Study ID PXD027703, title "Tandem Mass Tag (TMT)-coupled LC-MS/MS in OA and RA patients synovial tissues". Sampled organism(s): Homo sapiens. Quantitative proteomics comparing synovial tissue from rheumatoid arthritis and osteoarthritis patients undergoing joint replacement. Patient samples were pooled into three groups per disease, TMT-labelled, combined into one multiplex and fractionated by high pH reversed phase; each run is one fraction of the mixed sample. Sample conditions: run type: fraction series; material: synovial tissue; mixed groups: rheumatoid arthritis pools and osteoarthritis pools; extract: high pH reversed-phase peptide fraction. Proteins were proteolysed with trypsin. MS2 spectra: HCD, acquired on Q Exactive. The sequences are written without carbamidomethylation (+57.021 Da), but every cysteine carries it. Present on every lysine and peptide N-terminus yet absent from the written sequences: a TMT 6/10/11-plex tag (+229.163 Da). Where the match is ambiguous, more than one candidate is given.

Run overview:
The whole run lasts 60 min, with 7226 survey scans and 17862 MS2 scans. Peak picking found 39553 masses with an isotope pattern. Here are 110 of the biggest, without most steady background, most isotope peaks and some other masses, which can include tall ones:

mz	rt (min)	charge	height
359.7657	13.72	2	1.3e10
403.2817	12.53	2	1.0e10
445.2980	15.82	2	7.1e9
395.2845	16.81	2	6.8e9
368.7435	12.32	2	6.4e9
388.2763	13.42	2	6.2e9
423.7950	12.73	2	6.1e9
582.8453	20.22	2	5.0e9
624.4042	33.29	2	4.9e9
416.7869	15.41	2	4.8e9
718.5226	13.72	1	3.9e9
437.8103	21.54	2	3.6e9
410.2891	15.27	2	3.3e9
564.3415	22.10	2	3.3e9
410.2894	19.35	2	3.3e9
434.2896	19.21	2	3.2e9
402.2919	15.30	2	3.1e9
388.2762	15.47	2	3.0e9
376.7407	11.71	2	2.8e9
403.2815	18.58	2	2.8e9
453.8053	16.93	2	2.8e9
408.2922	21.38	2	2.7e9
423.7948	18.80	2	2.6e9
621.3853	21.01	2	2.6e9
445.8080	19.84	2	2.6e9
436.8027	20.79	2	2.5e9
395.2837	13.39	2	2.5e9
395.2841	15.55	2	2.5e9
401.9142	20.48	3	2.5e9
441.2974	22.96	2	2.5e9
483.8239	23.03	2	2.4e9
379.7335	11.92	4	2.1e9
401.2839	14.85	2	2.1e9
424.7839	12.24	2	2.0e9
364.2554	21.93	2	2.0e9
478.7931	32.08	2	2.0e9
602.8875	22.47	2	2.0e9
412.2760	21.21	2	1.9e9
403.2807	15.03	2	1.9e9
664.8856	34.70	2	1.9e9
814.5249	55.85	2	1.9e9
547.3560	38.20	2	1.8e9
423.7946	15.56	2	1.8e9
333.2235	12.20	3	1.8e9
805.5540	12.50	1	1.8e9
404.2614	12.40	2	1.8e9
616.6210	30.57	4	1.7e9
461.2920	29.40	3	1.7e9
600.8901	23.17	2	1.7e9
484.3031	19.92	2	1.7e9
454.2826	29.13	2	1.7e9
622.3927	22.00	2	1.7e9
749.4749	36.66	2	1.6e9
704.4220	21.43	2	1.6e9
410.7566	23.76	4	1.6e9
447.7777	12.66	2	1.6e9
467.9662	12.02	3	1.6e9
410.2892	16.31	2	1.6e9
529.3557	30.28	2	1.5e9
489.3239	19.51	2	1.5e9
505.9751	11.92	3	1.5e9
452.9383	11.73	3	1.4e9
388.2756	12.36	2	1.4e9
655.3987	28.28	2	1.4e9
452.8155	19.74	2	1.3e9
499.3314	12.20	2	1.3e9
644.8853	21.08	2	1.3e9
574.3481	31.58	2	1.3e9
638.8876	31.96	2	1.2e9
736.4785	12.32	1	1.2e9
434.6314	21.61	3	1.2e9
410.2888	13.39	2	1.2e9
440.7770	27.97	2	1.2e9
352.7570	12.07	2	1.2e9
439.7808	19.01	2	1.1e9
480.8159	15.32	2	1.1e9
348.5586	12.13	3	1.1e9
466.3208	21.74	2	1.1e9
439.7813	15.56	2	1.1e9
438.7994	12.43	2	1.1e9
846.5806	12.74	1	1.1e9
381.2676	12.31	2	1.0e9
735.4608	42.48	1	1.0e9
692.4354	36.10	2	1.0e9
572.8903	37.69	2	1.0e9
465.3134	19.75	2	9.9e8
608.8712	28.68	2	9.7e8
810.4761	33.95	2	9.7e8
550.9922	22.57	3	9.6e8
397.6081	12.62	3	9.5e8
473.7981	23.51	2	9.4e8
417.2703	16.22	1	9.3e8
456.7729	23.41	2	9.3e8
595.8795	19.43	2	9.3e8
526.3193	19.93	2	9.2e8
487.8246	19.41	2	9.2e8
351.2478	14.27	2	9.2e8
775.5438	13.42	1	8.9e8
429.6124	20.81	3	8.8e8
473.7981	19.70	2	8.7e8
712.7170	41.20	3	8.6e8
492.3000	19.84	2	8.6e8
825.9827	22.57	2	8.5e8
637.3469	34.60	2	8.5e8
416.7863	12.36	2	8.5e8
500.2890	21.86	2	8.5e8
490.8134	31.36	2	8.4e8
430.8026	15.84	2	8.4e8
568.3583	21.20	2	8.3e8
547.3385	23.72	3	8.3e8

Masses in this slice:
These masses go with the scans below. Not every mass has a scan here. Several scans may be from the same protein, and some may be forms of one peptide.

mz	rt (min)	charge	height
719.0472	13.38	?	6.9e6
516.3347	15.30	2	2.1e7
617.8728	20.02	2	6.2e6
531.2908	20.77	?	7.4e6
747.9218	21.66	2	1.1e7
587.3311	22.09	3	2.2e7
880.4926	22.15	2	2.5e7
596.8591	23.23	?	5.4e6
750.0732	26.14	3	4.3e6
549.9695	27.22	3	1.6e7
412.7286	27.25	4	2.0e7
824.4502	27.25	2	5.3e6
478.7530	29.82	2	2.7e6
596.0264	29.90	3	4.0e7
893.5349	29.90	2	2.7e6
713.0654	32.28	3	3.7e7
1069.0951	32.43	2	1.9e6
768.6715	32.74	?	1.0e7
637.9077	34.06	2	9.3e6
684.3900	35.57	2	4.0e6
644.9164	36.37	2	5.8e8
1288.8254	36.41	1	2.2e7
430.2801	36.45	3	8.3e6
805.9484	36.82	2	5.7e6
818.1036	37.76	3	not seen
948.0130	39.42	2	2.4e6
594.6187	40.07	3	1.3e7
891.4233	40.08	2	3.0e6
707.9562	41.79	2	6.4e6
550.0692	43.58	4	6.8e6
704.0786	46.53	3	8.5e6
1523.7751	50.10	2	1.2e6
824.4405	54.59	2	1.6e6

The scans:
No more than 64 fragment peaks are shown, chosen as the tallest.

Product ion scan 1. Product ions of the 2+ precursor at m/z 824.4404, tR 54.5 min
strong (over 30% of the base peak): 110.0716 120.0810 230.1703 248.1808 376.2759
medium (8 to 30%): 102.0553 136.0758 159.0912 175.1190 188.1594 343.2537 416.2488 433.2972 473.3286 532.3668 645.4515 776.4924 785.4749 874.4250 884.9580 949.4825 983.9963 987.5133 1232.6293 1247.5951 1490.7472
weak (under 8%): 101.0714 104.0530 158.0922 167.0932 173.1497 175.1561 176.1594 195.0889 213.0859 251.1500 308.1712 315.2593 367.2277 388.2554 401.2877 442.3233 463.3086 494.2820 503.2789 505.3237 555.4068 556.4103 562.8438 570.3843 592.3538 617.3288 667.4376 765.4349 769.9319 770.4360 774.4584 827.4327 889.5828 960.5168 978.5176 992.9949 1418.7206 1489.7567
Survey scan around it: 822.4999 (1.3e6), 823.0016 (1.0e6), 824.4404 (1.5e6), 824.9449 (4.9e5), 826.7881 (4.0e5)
Possible identities:
1) WSNAGELMELIR (firm)
Ions assigned:
mz,ion
102.0553,immonium E
104.0530,immonium M
158.0922,y1-NH3+
159.0912,immonium W
175.1190,y1+
230.1703,intact tag
388.2554,a1+
401.2877,y3+
416.2488,b1+
503.2789,b2+
617.3288,b3+
774.4584,y6+
874.4250,b6+
960.5168,y8+
987.5133,b7+
1232.6293,y11+
1247.5951,b9+

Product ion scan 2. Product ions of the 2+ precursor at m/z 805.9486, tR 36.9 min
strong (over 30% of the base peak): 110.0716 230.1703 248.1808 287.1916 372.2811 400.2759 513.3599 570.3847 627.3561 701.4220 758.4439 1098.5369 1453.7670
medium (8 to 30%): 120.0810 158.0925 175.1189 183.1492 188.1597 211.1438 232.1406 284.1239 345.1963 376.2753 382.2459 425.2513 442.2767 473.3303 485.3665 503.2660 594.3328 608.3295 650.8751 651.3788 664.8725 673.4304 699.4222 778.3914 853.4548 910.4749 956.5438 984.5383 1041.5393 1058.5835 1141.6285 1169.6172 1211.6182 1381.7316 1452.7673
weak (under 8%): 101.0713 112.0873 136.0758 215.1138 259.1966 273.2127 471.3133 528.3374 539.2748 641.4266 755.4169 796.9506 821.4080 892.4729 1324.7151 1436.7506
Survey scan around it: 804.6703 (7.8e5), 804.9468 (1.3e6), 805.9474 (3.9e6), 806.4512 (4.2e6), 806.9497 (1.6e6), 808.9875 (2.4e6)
Possible identities:
1) GLLGMGPEGQPLGR (firm)
Ions assigned:
mz,ion
101.0713,immonium Q
112.0873,immonium R-NH3
158.0925,y1-NH3+
175.1189,y1+
183.1492,PL-CO internal
211.1438,PL internal
215.1138,y2-NH3+
230.1703,intact tag
232.1406,y2+
259.1966,a1+
284.1239,GPE internal
287.1916,b1+
372.2811,a2+
400.2759,b2+
425.2513,y4-NH3+
442.2767,y4+
485.3665,a3+
513.3599,b3+
570.3847,b4+
627.3561,y6+
673.4304,a5+
701.4220,b5+
758.4439,b6+
796.9506,precursor-H2O++
853.4548,y8+
910.4749,y9+
956.5438,a8+
984.5383,b8+
1098.5369,y11+
1141.6285,a10+
1169.6172,b10+
1211.6182,y12+
1324.7151,y13+

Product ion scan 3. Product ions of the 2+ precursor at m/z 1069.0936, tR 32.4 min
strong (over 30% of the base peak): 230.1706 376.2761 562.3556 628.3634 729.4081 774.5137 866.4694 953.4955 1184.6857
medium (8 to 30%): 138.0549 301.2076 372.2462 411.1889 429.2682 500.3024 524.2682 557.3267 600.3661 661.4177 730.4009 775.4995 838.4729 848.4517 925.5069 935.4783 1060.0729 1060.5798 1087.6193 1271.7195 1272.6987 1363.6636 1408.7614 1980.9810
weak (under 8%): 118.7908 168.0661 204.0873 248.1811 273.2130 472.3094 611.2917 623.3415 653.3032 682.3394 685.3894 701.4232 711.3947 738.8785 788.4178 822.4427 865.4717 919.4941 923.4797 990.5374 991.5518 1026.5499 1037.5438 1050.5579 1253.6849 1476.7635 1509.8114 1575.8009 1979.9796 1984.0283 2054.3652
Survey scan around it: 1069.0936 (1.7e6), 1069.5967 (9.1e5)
Possible identities:
1) AAGAGATHSPPTDLVWK (firm)
Ions assigned:
mz,ion
230.1706,intact tag
273.2130,a1+
301.2076,b1+
372.2462,b2+
376.2761,y1+
411.1889,PPTD internal
429.2682,b3+
472.3094,a4+
500.3024,b4+
524.2682,PPTDL internal
557.3267,b5+
562.3556,y2+
600.3661,a6+
623.3415,PPTDLV internal
628.3634,b6+
661.4177,y3+
682.3394,b13++
711.3947,b7-H2O+
729.4081,b7+
738.8785,b14++
774.5137,y4+
788.4178,b15++
838.4729,a8+
848.4517,b8-H2O+
866.4694,b8+
925.5069,a9+
935.4783,b9-H2O+
953.4955,b9+
1050.5579,b10+
1060.0729,precursor-H2O++
1060.5798,precursor-NH3++
1087.6193,y7+
1184.6857,y8+
1253.6849,y9-H2O+
1271.7195,y9+
1363.6636,b13+
1408.7614,y10+
1476.7635,b14+
1509.8114,y11+

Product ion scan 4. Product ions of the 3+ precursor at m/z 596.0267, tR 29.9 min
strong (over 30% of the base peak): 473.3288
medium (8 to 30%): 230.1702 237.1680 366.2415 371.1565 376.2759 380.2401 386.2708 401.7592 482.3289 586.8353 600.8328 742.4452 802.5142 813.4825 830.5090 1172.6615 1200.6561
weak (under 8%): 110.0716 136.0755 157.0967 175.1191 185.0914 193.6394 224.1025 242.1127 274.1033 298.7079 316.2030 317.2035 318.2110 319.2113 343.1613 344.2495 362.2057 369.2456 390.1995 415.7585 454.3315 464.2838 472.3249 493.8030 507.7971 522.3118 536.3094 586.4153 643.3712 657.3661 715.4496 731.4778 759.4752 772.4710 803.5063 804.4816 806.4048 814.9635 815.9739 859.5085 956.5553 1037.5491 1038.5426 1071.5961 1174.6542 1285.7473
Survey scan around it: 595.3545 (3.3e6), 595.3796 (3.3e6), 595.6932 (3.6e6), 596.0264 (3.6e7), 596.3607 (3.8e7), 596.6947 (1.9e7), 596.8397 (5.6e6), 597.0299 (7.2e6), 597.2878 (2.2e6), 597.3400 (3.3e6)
Possible identities:
1) RIPYAPSGEIPK (firm)
Ions assigned:
mz,ion
136.0755,immonium Y
157.0967,PS-CO internal
185.0914,PS internal
193.6394,b1++
224.1025,PSG-H2O internal
230.1702,intact tag
237.1680,y2++
242.1127,PSG internal
274.1033,SGE internal
298.7079,b3++
371.1565,PSGE internal
376.2759,y1+
380.2401,b4++
386.2708,b1+
415.7585,b5++
464.2838,b6++
473.3288,y2+
482.3289,b2-NH3+
507.7971,b7++
536.3094,b8++
586.4153,y3+
586.8353,y9-H2O++
600.8328,b9++
715.4496,y4+
731.4778,a4+
742.4452,b4-NH3+
759.4752,b4+
772.4710,y5+
802.5142,a5+
813.4825,b5-NH3+
830.5090,b5+
859.5085,y6+
956.5553,y7+
1172.6615,y9-H2O+
1200.6561,b9+

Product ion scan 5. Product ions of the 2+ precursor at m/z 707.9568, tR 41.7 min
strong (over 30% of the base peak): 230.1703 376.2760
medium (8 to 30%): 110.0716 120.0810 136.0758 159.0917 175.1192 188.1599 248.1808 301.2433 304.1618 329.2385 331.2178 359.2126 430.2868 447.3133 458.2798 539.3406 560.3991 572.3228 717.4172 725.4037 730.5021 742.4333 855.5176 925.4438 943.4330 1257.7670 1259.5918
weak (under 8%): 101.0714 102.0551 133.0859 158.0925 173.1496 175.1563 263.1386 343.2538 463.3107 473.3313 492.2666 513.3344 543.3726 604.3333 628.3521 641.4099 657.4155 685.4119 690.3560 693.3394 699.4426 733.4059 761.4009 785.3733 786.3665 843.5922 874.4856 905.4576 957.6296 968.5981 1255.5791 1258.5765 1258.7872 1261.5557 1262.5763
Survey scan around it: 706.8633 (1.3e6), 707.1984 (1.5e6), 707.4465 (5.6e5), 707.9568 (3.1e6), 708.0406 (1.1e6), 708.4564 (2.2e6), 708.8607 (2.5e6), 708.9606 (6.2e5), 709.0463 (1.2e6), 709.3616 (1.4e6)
Possible identities:
1) EVNLGLLAK (firm)
Ions assigned:
mz,ion
102.0551,immonium E
230.1703,intact tag
331.2178,a1+
359.2126,b1+
376.2760,y1+
430.2868,a2+
447.3133,y2+
458.2798,b2+
543.3726,y3-NH3+
560.3991,y3+
572.3228,b3+
657.4155,a4+
685.4119,b4+
699.4426,precursor-NH3++
725.4037,b5-NH3+
730.5021,y5+
742.4333,b5+
843.5922,y6+
855.5176,b6+
957.6296,y7+
968.5981,b7+

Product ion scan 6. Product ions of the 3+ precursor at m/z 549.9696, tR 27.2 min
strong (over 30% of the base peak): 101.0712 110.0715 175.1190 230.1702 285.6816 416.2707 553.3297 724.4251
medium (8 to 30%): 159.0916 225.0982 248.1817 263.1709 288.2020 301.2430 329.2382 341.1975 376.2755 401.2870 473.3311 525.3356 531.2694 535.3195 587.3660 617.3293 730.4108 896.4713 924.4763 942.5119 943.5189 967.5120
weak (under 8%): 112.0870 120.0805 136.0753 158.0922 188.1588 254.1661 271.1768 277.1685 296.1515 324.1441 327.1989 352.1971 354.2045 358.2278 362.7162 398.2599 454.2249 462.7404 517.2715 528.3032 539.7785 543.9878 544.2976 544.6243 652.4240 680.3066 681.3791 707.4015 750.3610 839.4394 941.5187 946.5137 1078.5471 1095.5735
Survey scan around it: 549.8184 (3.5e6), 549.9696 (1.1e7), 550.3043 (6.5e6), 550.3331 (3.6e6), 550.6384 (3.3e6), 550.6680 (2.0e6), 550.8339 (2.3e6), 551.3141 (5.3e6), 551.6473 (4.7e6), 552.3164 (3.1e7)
Possible identities:
1) VSHQAGDHWLIR (firm)
Ions assigned:
mz,ion
101.0712,immonium Q
110.0715,immonium H
112.0870,immonium R-NH3
158.0922,y1-NH3+
159.0916,immonium W
175.1190,y1+
225.0982,SH internal
230.1702,intact tag
271.1768,y2-NH3+
277.1685,b3++
288.2020,y2+
296.1515,HW-CO internal
301.2430,a1+
324.1441,HW internal
329.2382,b1+
341.1975,b4++
354.2045,y5-NH3++
362.7162,y5++
398.2599,b2-H2O+
401.2870,y3+
416.2707,b2+
454.2249,b7-NH3++
462.7404,b7++
525.3356,a3+
531.2694,b8++
535.3195,b3-H2O+
539.7785,y9-NH3++
544.2976,precursor-NH3+++
553.3297,b3+
587.3660,y4+
707.4015,y5-NH3+
724.4251,y5+
896.4713,y7+
924.4763,b7+
967.5120,y8+
1078.5471,y9-NH3+
1095.5735,y9+

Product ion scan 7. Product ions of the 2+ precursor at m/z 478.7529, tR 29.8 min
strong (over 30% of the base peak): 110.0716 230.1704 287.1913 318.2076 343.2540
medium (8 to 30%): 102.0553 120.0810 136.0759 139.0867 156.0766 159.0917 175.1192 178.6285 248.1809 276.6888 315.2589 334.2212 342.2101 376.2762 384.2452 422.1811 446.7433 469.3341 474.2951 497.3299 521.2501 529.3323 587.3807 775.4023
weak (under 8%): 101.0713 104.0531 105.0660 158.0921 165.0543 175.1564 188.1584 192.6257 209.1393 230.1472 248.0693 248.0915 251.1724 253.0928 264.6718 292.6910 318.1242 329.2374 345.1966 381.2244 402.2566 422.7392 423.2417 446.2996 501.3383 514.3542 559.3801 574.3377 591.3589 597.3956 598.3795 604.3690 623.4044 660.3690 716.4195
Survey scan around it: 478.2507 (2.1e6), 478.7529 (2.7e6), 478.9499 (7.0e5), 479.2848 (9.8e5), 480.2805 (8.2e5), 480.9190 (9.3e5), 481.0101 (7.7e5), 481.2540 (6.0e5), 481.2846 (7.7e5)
Possible identities: unassigned

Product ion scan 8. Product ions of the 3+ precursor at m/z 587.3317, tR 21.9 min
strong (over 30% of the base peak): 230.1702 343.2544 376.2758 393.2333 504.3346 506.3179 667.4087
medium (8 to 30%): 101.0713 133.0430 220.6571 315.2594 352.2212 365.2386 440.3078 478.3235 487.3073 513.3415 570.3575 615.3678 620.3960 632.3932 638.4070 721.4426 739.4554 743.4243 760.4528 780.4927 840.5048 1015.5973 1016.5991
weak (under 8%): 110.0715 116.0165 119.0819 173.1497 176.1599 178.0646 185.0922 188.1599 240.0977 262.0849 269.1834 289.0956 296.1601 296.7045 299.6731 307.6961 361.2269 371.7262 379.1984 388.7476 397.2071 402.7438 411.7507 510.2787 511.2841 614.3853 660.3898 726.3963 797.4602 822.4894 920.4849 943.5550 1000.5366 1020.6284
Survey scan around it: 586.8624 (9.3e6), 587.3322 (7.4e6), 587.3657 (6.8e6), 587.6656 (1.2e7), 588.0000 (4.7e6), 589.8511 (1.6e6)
Possible identities:
1) LPPTTTCQQQK (firm)
Ions assigned:
mz,ion
101.0713,immonium Q
133.0430,immonium C(cam)
230.1702,intact tag
296.1601,PPT internal
315.2594,a1+
343.2544,b1+
376.2758,y1+
397.2071,PPTT internal
440.3078,b2+
487.3073,y2-NH3+
504.3346,y2+
614.3853,y3-H2O+
615.3678,y3-NH3+
620.3960,b4-H2O+
632.3932,y3+
638.4070,b4+
721.4426,b5-H2O+
739.4554,b5+
743.4243,y4-NH3+
760.4528,y4+
822.4894,b6-H2O+
840.5048,b6+
920.4849,y5+
1000.5366,b7+

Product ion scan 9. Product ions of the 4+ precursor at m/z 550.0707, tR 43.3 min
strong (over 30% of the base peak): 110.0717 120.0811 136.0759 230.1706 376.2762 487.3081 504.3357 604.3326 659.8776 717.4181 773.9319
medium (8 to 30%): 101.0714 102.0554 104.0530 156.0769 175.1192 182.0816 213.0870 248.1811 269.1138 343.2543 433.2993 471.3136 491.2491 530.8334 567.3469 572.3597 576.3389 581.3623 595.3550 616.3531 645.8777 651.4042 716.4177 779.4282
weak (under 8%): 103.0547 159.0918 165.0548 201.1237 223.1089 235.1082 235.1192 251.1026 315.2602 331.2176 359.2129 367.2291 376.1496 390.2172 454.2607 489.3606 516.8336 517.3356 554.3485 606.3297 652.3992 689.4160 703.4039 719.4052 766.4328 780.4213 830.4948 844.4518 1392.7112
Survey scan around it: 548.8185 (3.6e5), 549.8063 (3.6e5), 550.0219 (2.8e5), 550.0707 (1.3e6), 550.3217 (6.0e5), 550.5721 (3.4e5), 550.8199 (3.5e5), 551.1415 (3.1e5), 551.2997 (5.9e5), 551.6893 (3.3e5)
Possible identities:
1) LQTMKEELDFQK (firm)
Ions assigned:
mz,ion
101.0714,immonium Q
102.0554,immonium E
104.0530,immonium M
120.0811,immonium F
230.1706,intact tag
315.2602,a1+
343.2543,b1+
376.2762,y1+
471.3136,b2+
487.3081,y2-NH3+
504.3357,y2+
530.8334,b5++
554.3485,b3-H2O+
572.3597,b3+
595.3550,b6++
616.3531,KEE internal
651.4042,y3+
659.8776,b7++
703.4039,b4+
716.4177,b8++
766.4328,y4+
773.9319,b9++

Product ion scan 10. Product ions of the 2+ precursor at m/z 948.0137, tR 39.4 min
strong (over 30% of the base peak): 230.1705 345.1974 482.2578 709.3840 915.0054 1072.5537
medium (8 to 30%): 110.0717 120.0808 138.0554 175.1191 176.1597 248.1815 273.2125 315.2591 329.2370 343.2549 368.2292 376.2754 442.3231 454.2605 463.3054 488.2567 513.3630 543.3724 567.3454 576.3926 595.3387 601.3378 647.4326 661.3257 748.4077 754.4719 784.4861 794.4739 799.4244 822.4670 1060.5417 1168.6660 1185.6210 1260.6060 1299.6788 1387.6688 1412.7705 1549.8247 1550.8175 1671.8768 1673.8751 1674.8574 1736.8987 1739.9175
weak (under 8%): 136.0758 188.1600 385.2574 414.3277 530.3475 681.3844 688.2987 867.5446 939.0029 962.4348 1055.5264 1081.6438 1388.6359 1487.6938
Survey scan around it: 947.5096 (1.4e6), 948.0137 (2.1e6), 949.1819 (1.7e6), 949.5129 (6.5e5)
Possible identities:
1) DHINLPGFSGQNPLR isolated at M+1 (firm)
Ions assigned:
mz,ion
110.0717,immonium H
120.0808,immonium F
175.1191,y1+
230.1705,intact tag
345.1974,b1+
368.2292,y3-NH3+
385.2574,y3+
454.2605,a2+
482.2578,b2+
488.2567,y9++
567.3454,a3+
595.3387,b3+
681.3844,a4+
709.3840,b4+
794.4739,a5+
822.4670,b5+
939.0029,precursor-NH3++
1055.5264,y10-NH3+
1072.5537,y10+
1299.6788,y12+
1412.7705,y13+
1549.8247,y14+
1550.8175,y14+ isotope

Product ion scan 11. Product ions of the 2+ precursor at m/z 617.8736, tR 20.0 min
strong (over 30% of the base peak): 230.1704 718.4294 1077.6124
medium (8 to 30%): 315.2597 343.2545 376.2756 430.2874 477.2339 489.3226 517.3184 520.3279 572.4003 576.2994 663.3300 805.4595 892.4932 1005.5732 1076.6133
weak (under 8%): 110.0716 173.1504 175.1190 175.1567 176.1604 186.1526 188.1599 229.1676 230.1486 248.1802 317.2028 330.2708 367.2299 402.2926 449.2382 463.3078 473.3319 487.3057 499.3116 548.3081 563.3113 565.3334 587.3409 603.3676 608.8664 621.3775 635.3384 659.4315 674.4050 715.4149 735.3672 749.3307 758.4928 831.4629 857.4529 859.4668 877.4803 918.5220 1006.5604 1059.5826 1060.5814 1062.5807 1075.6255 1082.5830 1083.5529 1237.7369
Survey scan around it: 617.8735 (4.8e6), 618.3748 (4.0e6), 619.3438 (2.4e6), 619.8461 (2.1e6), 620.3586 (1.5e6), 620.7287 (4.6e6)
Possible identities:
1) ISSPTGSK (firm)
Ions assigned:
mz,ion
230.1704,intact tag
315.2597,a1+
343.2545,b1+
376.2756,y1+
402.2926,a2+
430.2874,b2+
463.3078,y2+
489.3226,a3+
499.3116,b3-H2O+
517.3184,b3+
520.3279,y3+
603.3676,y4-H2O+
608.8664,precursor-H2O++
621.3775,y4+
715.4149,b5+
718.4294,y5+
805.4595,y6+
859.4668,b7+
892.4932,y7+

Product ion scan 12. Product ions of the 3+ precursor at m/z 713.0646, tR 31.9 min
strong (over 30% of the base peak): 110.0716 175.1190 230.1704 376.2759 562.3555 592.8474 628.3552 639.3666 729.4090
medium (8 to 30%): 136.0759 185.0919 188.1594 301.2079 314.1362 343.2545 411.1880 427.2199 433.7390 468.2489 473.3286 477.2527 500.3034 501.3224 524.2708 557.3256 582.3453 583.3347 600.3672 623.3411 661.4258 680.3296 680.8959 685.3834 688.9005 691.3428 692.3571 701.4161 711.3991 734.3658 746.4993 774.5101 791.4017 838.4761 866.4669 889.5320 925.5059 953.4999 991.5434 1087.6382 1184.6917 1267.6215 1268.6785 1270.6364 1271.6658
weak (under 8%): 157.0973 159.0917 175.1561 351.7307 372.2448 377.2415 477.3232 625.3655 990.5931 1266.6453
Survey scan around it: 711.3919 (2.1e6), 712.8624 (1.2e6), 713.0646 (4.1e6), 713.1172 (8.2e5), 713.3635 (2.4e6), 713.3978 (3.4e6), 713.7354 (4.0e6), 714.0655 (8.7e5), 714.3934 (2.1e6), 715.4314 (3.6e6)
The same neutral mass as scan 3, at another charge. The peaks in common include that scan's b8+, b9+, y1+, y2+, y3+, y4+, y7+ and y8+.
Possible identities:
1) AAGAGATHSPPTDLVWK (firm)
Ions assigned:
mz,ion
110.0716,immonium H
157.0973,SP-CO internal
159.0917,immonium W
185.0919,SP internal
230.1704,intact tag
301.2079,b1+
314.1362,PTD internal
372.2448,b2+
376.2759,y1+
411.1880,PPTD internal
427.2199,PTDL internal
433.7390,b8++
468.2489,b9-H2O++
477.2527,b9++
500.3034,b4+
524.2708,PPTDL internal
557.3256,b5+
562.3555,y2+
592.8474,y8++
600.3672,a6+
623.3411,PPTDLV internal
628.3552,b6+
661.4258,y3+
701.4161,a7+
711.3991,b7-H2O+
729.4090,b7+
774.5101,y4+
838.4761,a8+
866.4669,b8+
889.5320,y5+
925.5059,a9+
953.4999,b9+
990.5931,y6+
1087.6382,y7+
1184.6917,y8+

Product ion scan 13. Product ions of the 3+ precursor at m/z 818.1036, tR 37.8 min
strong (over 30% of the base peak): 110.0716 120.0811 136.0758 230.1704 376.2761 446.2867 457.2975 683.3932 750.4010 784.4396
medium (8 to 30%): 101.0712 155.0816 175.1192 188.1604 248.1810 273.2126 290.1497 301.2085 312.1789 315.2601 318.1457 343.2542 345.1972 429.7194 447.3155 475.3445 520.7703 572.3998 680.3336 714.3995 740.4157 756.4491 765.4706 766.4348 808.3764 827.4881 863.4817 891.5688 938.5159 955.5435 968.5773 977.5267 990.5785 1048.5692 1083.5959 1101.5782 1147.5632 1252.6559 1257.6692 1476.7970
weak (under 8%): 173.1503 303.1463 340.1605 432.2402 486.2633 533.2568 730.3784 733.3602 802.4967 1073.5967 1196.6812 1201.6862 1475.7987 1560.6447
Possible identities:
1) INPETPGYVGFANLPNQVHR (firm)
Ions assigned:
mz,ion
101.0712,immonium Q
110.0716,immonium H
120.0811,immonium F
136.0758,immonium Y
155.0816,PG internal
175.1192,y1+
230.1704,intact tag
312.1789,y2+
315.2601,a1+
318.1457,PGY internal
340.1605,PNQ internal
343.2542,b1+
457.2975,b2+
683.3932,b4+
750.4010,y6+
756.4491,a5+
766.4348,b5-H2O+
784.4396,b5+
863.4817,y7+
938.5159,b7+
977.5267,y8+
1048.5692,y9+
1101.5782,b8+
1252.6559,y11+
1257.6692,b10+

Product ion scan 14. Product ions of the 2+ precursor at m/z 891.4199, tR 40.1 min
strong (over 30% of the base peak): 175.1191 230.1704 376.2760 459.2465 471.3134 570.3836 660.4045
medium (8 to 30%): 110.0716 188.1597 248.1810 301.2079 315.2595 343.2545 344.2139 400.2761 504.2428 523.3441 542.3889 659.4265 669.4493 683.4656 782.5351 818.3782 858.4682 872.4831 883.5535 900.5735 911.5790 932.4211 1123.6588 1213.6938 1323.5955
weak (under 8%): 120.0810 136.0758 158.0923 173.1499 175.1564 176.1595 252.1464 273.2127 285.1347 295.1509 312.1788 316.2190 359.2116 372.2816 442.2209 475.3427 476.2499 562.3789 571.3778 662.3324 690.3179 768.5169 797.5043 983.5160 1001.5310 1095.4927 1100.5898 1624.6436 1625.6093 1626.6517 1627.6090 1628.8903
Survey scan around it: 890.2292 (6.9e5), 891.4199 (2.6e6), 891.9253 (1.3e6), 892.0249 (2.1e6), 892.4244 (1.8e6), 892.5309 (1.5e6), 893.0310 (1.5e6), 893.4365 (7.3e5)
Possible identities:
1) NCWQNYLDFHR (firm)
Ions assigned:
mz,ion
110.0716,immonium H
120.0810,immonium F
136.0758,immonium Y
158.0923,y1-NH3+
175.1191,y1+
230.1704,intact tag
295.1509,y2-NH3+
312.1788,y2+
316.2190,a1+
344.2139,b1+
442.2209,y3-NH3+
459.2465,y3+
476.2499,a2+
504.2428,b2+
662.3324,a3+
690.3179,b3+
818.3782,b4+
932.4211,b5+
1095.4927,b6+
1323.5955,b8+
Likely interfering peptide: IQVLVEPDHFK [z=2] - y1+ 376.2760, b2+ 471.3134, y2+ 523.3441, b3+ 570.3836, y3+ 660.4045, b4+ 683.4656, b5+ 782.5351, y5+ 872.4831, b6+ 911.5790, y6+ 1001.5310, y7+ 1100.5898, b8+ 1123.6588

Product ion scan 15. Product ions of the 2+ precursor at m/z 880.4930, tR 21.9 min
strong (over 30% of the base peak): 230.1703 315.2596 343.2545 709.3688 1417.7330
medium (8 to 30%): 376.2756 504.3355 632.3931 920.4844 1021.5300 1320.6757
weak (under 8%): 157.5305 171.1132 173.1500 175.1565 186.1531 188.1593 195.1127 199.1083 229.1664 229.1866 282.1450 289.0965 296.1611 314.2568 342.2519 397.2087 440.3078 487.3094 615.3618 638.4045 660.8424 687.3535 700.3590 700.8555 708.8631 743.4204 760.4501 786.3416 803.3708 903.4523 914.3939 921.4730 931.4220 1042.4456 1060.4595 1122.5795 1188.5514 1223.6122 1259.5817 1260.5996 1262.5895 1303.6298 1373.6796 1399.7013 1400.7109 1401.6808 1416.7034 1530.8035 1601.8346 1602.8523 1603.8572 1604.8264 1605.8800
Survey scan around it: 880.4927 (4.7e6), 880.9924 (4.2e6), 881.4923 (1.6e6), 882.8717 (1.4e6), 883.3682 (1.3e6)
The same neutral mass as scan 8, in a different charge state and at about the same time. The peaks in common include that scan's b1+, b2+, b4+, y1+, y2+, y3+, y4+ and y5+.
Possible identities:
1) LPPTTTCQQQK (firm)
Ions assigned:
mz,ion
171.1132,PT-CO internal
195.1127,PP internal
199.1083,PT internal
230.1703,intact tag
289.0965,CQ internal
296.1611,PPT internal
315.2596,a1+
343.2545,b1+
376.2756,y1+
397.2087,PPTT internal
440.3078,b2+
487.3094,y2-NH3+
504.3355,y2+
615.3618,y3-NH3+
632.3931,y3+
638.4045,b4+
660.8424,y9++
700.3590,y10-H2O++
700.8555,y10-NH3++
709.3688,y10++
743.4204,y4-NH3+
760.4501,y4+
903.4523,y5-NH3+
920.4844,y5+
1021.5300,y6+
1122.5795,y7+
1320.6757,y9+
1400.7109,y10-NH3+
1417.7330,y10+

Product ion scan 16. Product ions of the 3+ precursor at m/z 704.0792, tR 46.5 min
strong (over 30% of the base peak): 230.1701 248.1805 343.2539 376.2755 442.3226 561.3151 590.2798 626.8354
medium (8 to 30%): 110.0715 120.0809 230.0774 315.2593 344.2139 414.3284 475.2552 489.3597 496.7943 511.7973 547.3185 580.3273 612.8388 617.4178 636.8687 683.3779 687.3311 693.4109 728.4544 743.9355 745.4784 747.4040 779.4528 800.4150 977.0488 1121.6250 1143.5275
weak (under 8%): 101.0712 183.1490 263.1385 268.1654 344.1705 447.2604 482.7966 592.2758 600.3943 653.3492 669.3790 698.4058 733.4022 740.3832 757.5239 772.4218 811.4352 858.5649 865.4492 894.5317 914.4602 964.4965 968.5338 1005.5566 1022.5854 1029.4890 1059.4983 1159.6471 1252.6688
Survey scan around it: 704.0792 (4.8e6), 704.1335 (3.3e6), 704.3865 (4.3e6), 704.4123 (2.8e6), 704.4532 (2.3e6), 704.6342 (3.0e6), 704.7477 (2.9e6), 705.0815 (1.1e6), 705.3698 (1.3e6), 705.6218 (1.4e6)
Possible identities:
1) EKFEEMIQQIK (firm)
Ions assigned:
mz,ion
101.0712,immonium Q
120.0809,immonium F
230.1701,intact tag
376.2755,y1+
489.3597,y2+
496.7943,b4++
561.3151,b5++
600.3943,y3-NH3+
617.4178,y3+
626.8354,b6++
683.3779,b7++
698.4058,precursor-NH3+++
728.4544,y4-NH3+
745.4784,y4+
747.4040,b8++
811.4352,b9++
858.5649,y5+
1121.6250,b5+
1252.6688,b6+

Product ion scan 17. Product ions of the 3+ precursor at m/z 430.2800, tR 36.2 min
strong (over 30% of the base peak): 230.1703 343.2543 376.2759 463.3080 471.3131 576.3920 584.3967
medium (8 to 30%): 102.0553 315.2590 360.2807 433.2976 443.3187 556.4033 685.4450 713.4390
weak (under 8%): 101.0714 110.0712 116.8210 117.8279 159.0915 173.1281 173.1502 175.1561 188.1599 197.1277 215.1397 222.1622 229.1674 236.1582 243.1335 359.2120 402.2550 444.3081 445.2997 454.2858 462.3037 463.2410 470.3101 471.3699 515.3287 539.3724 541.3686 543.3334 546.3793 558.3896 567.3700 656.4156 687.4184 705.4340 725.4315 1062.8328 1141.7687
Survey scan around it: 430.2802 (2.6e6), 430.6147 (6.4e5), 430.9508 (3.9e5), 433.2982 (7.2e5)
Possible identities:
1) LQLELSK (firm)
Ions assigned:
mz,ion
101.0714,immonium Q
102.0553,immonium E
215.1397,LE-CO internal
230.1703,intact tag
243.1335,LE internal
315.2590,a1+
343.2543,b1+
376.2759,y1+
443.3187,a2+
445.2997,y2-H2O+
454.2858,b2-NH3+
463.3080,y2+
471.3131,b2+
556.4033,a3+
567.3700,b3-NH3+
576.3920,y3+
584.3967,b3+
685.4450,a4+
687.4184,y4-H2O+
705.4340,y4+
713.4390,b4+

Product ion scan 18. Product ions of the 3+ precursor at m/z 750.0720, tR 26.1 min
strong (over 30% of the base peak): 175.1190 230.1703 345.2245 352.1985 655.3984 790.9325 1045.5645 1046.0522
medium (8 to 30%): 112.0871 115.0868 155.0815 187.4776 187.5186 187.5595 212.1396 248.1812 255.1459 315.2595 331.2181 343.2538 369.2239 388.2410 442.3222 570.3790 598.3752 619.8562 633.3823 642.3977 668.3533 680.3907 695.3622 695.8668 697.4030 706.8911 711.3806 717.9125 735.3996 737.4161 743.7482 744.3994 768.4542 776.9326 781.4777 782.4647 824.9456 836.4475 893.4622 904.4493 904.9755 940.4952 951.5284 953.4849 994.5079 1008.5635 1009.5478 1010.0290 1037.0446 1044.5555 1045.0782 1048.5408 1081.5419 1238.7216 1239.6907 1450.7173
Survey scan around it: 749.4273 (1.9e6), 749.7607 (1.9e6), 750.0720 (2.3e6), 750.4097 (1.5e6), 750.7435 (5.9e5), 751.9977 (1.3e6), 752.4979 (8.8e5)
Possible identities:
1) IVAERPGTNSTGPAPMAPPR (firm)
Ions assigned:
mz,ion
112.0871,immonium R-NH3
175.1190,y1+
230.1703,intact tag
255.1459,y2-NH3+
315.2595,a1+
343.2538,b1+
352.1985,y3-NH3+
369.2239,y3+
442.3222,b2+
642.3977,b4+
668.3533,y6+
706.8911,b12++
744.3994,precursor-NH3+++
781.4777,b5-NH3+
790.9325,b14++
836.4475,y8+
893.4622,y9+
904.9755,b16++
940.4952,b17++
953.4849,y19++
994.5079,y10+
1081.5419,y11+
1450.7173,y15+

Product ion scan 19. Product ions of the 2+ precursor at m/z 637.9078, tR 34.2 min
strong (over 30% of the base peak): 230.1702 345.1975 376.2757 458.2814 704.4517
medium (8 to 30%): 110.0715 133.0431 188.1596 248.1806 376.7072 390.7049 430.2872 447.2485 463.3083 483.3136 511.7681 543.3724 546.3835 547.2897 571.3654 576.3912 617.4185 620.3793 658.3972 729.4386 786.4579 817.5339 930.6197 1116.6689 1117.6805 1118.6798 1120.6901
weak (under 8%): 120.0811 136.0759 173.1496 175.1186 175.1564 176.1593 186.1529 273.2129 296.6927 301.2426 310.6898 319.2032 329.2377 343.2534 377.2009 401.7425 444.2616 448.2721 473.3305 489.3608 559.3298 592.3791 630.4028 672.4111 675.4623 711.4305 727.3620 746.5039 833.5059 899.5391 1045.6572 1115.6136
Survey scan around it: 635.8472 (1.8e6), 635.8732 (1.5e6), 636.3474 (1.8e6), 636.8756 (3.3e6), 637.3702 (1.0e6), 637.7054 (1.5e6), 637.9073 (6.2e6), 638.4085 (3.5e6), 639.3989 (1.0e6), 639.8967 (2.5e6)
Possible identities:
1) DLISAGLK (firm)
Ions assigned:
mz,ion
230.1702,intact tag
345.1975,b1+
376.2757,y1+
430.2872,a2+
458.2814,b2+
489.3608,y2+
543.3724,a3+
546.3835,y3+
571.3654,b3+
617.4185,y4+
630.4028,a4+
658.3972,b4+
704.4517,y5+
711.4305,b5-H2O+
729.4386,b5+
786.4579,b6+
817.5339,y6+
899.5391,b7+
930.6197,y7+

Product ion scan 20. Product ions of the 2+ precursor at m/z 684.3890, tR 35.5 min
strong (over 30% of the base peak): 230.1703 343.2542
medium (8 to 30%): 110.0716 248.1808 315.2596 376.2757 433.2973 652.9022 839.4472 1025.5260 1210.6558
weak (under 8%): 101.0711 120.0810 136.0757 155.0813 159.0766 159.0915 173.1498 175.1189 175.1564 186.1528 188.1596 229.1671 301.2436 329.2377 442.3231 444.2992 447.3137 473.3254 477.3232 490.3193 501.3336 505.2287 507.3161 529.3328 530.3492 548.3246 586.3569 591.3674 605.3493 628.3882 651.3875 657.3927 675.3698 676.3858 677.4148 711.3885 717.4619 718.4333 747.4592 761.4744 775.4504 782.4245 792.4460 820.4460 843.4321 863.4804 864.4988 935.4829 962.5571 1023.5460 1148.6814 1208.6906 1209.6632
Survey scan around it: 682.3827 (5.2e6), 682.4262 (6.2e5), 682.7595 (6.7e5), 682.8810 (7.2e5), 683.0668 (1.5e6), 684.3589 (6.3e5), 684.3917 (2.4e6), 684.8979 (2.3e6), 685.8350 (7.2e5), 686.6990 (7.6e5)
Possible identities:
1) IWGAYDGK (firm)
Ions assigned:
mz,ion
136.0757,immonium Y
159.0915,immonium W
230.1703,intact tag
315.2596,a1+
343.2542,b1+
376.2757,y1+
433.2973,y2+
501.3336,a2+
529.3328,b2+
548.3246,y3+
586.3569,b3+
657.3927,b4+
711.3885,y4+
782.4245,y5+
839.4472,y6+
935.4829,b6+
1025.5260,y7+
Likely interfering peptide: LFDAVNTK [z=2] - y2+ 477.3232, b2+ 490.3193, y3+ 591.3674, b3+ 605.3493, b4+ 676.3858, y5+ 761.4744, b5+ 775.4504

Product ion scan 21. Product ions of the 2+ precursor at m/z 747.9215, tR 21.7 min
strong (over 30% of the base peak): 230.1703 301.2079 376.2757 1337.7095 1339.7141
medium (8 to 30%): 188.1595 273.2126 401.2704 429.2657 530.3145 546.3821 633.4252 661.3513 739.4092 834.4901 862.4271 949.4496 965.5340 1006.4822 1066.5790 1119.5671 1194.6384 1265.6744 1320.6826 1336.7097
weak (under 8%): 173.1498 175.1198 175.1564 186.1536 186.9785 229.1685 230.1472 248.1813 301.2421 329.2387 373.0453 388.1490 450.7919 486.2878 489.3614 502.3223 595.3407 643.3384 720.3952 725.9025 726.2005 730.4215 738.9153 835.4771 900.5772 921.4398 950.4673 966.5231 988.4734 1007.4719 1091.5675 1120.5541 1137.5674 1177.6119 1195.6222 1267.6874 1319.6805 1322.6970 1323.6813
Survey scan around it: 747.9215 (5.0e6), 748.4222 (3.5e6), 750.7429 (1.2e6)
Possible identities:
1) AQTMSNSGIK (firm)
Ions assigned:
mz,ion
230.1703,intact tag
273.2126,a1+
301.2079,b1+
376.2757,y1+
401.2704,a2+
429.2657,b2+
489.3614,y2+
502.3223,a3+
530.3145,b3+
546.3821,y3+
643.3384,b4-H2O+
661.3513,b4+
738.9153,precursor-H2O++
739.4092,precursor-NH3++
834.4901,y6+
862.4271,b6+
965.5340,y7+
988.4734,b8-H2O+
1006.4822,b8+
1066.5790,y8+
1091.5675,a9+
1119.5671,b9+
1177.6119,y9-NH3+
1194.6384,y9+

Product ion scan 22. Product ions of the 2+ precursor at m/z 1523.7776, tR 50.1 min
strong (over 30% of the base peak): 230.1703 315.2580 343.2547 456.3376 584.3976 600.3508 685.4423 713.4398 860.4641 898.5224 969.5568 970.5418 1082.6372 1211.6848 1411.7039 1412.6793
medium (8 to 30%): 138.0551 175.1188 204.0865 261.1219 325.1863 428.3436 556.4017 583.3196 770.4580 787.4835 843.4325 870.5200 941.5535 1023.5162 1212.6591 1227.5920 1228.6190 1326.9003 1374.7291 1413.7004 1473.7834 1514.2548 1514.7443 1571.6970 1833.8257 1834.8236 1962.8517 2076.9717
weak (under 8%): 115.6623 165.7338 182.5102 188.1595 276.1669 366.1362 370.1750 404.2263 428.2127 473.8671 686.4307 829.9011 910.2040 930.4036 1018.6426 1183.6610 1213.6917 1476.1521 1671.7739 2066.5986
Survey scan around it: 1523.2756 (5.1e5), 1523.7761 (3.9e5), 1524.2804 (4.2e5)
Possible identities:
1) LLQEGQALEYVCPSGFYPYPVQTR isolated at M+2 (firm)
Ions assigned:
mz,ion
175.1188,y1+
230.1703,intact tag
261.1219,YP internal
276.1669,y2+
315.2580,a1+
325.1863,PVQ internal
343.2547,b1+
404.2263,y3+
428.2127,LQEG internal
428.3436,a2+
456.3376,b2+
556.4017,a3+
583.3196,y5-NH3+
584.3976,b3+
600.3508,y5+
685.4423,a4+
713.4398,b4+
770.4580,b5+
843.4325,y7-NH3+
860.4641,y7+
870.5200,a6+
898.5224,b6+
969.5568,b7+
1023.5162,y8+
1082.6372,b8+
1211.6848,b9+
1411.7039,y12+
1514.2548,precursor-NH3++
1514.7443,precursor-NH3++ isotope

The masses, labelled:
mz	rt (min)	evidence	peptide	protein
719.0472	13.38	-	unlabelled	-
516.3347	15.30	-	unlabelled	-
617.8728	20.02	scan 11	ISSPTGSK	PHB2
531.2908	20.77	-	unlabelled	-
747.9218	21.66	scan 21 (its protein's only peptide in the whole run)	AQTMSNSGIK	AIMP1 (rests on one peptide)
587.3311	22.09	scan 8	LPPTTTCQQQK	CFB
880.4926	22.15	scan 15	LPPTTTCQQQK	CFB
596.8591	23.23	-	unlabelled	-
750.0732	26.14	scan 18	IVAERPGTNSTGPAPMAPPR	TRIM28
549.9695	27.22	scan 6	VSHQAGDHWLIR	MVP
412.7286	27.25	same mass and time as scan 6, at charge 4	VSHQAGDHWLIR	MVP
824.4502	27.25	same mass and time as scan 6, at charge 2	VSHQAGDHWLIR	MVP
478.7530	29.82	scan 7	unlabelled	-
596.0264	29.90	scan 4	RIPYAPSGEIPK	UGDH
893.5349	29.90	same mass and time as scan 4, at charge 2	RIPYAPSGEIPK	UGDH
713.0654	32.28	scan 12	AAGAGATHSPPTDLVWK	LMNA
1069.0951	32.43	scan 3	AAGAGATHSPPTDLVWK	LMNA
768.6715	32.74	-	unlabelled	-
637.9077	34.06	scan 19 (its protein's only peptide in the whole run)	DLISAGLK	AHSP (rests on one peptide)
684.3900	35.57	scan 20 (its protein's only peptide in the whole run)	IWGAYDGK	WDR5 (or a close relative) (rests on one peptide)
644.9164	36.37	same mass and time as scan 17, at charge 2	LQLELSK	LMNA (or a close relative)
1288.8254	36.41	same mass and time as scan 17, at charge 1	LQLELSK	LMNA (or a close relative)
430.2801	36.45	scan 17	LQLELSK	LMNA (or a close relative)
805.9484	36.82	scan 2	GLLGMGPEGQPLGR	MVP
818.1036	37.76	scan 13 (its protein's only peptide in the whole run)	INPETPGYVGFANLPNQVHR	SEPTIN2 (rests on one peptide)
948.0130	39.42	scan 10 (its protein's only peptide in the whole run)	DHINLPGFSGQNPLR isolated at M+1	PNP (rests on one peptide)
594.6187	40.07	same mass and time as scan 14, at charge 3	NCWQNYLDFHR	COX6B1
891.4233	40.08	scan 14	NCWQNYLDFHR	COX6B1
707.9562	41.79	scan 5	EVNLGLLAK	PARP4
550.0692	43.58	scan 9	LQTMKEELDFQK	LMNA
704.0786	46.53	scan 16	EKFEEMIQQIK	CCT5
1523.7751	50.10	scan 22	LLQEGQALEYVCPSGFYPYPVQTR isolated at M+2	CFB
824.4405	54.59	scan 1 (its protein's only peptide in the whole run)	WSNAGELMELIR	EIF2B2 (rests on one peptide)

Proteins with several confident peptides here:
- Scans 2 and 6: 2 peptides of Major vault protein (MVP, Q14764). These scans cover residues 349-360 and 847-860 of its 893 residues.
- Scans 3, 9, 12 and 17: 3 peptides of Prelamin-A/C (LMNA, P02545). These scans cover residues 102-108, 197-208 and 499-515 of its 664 residues. 1 of the peptides could also come from a close relative.
- Scans 8, 15 and 22: 2 peptides of Complement factor B (CFB, P00751). These scans cover residues 51-74 and 609-619 of its 764 residues.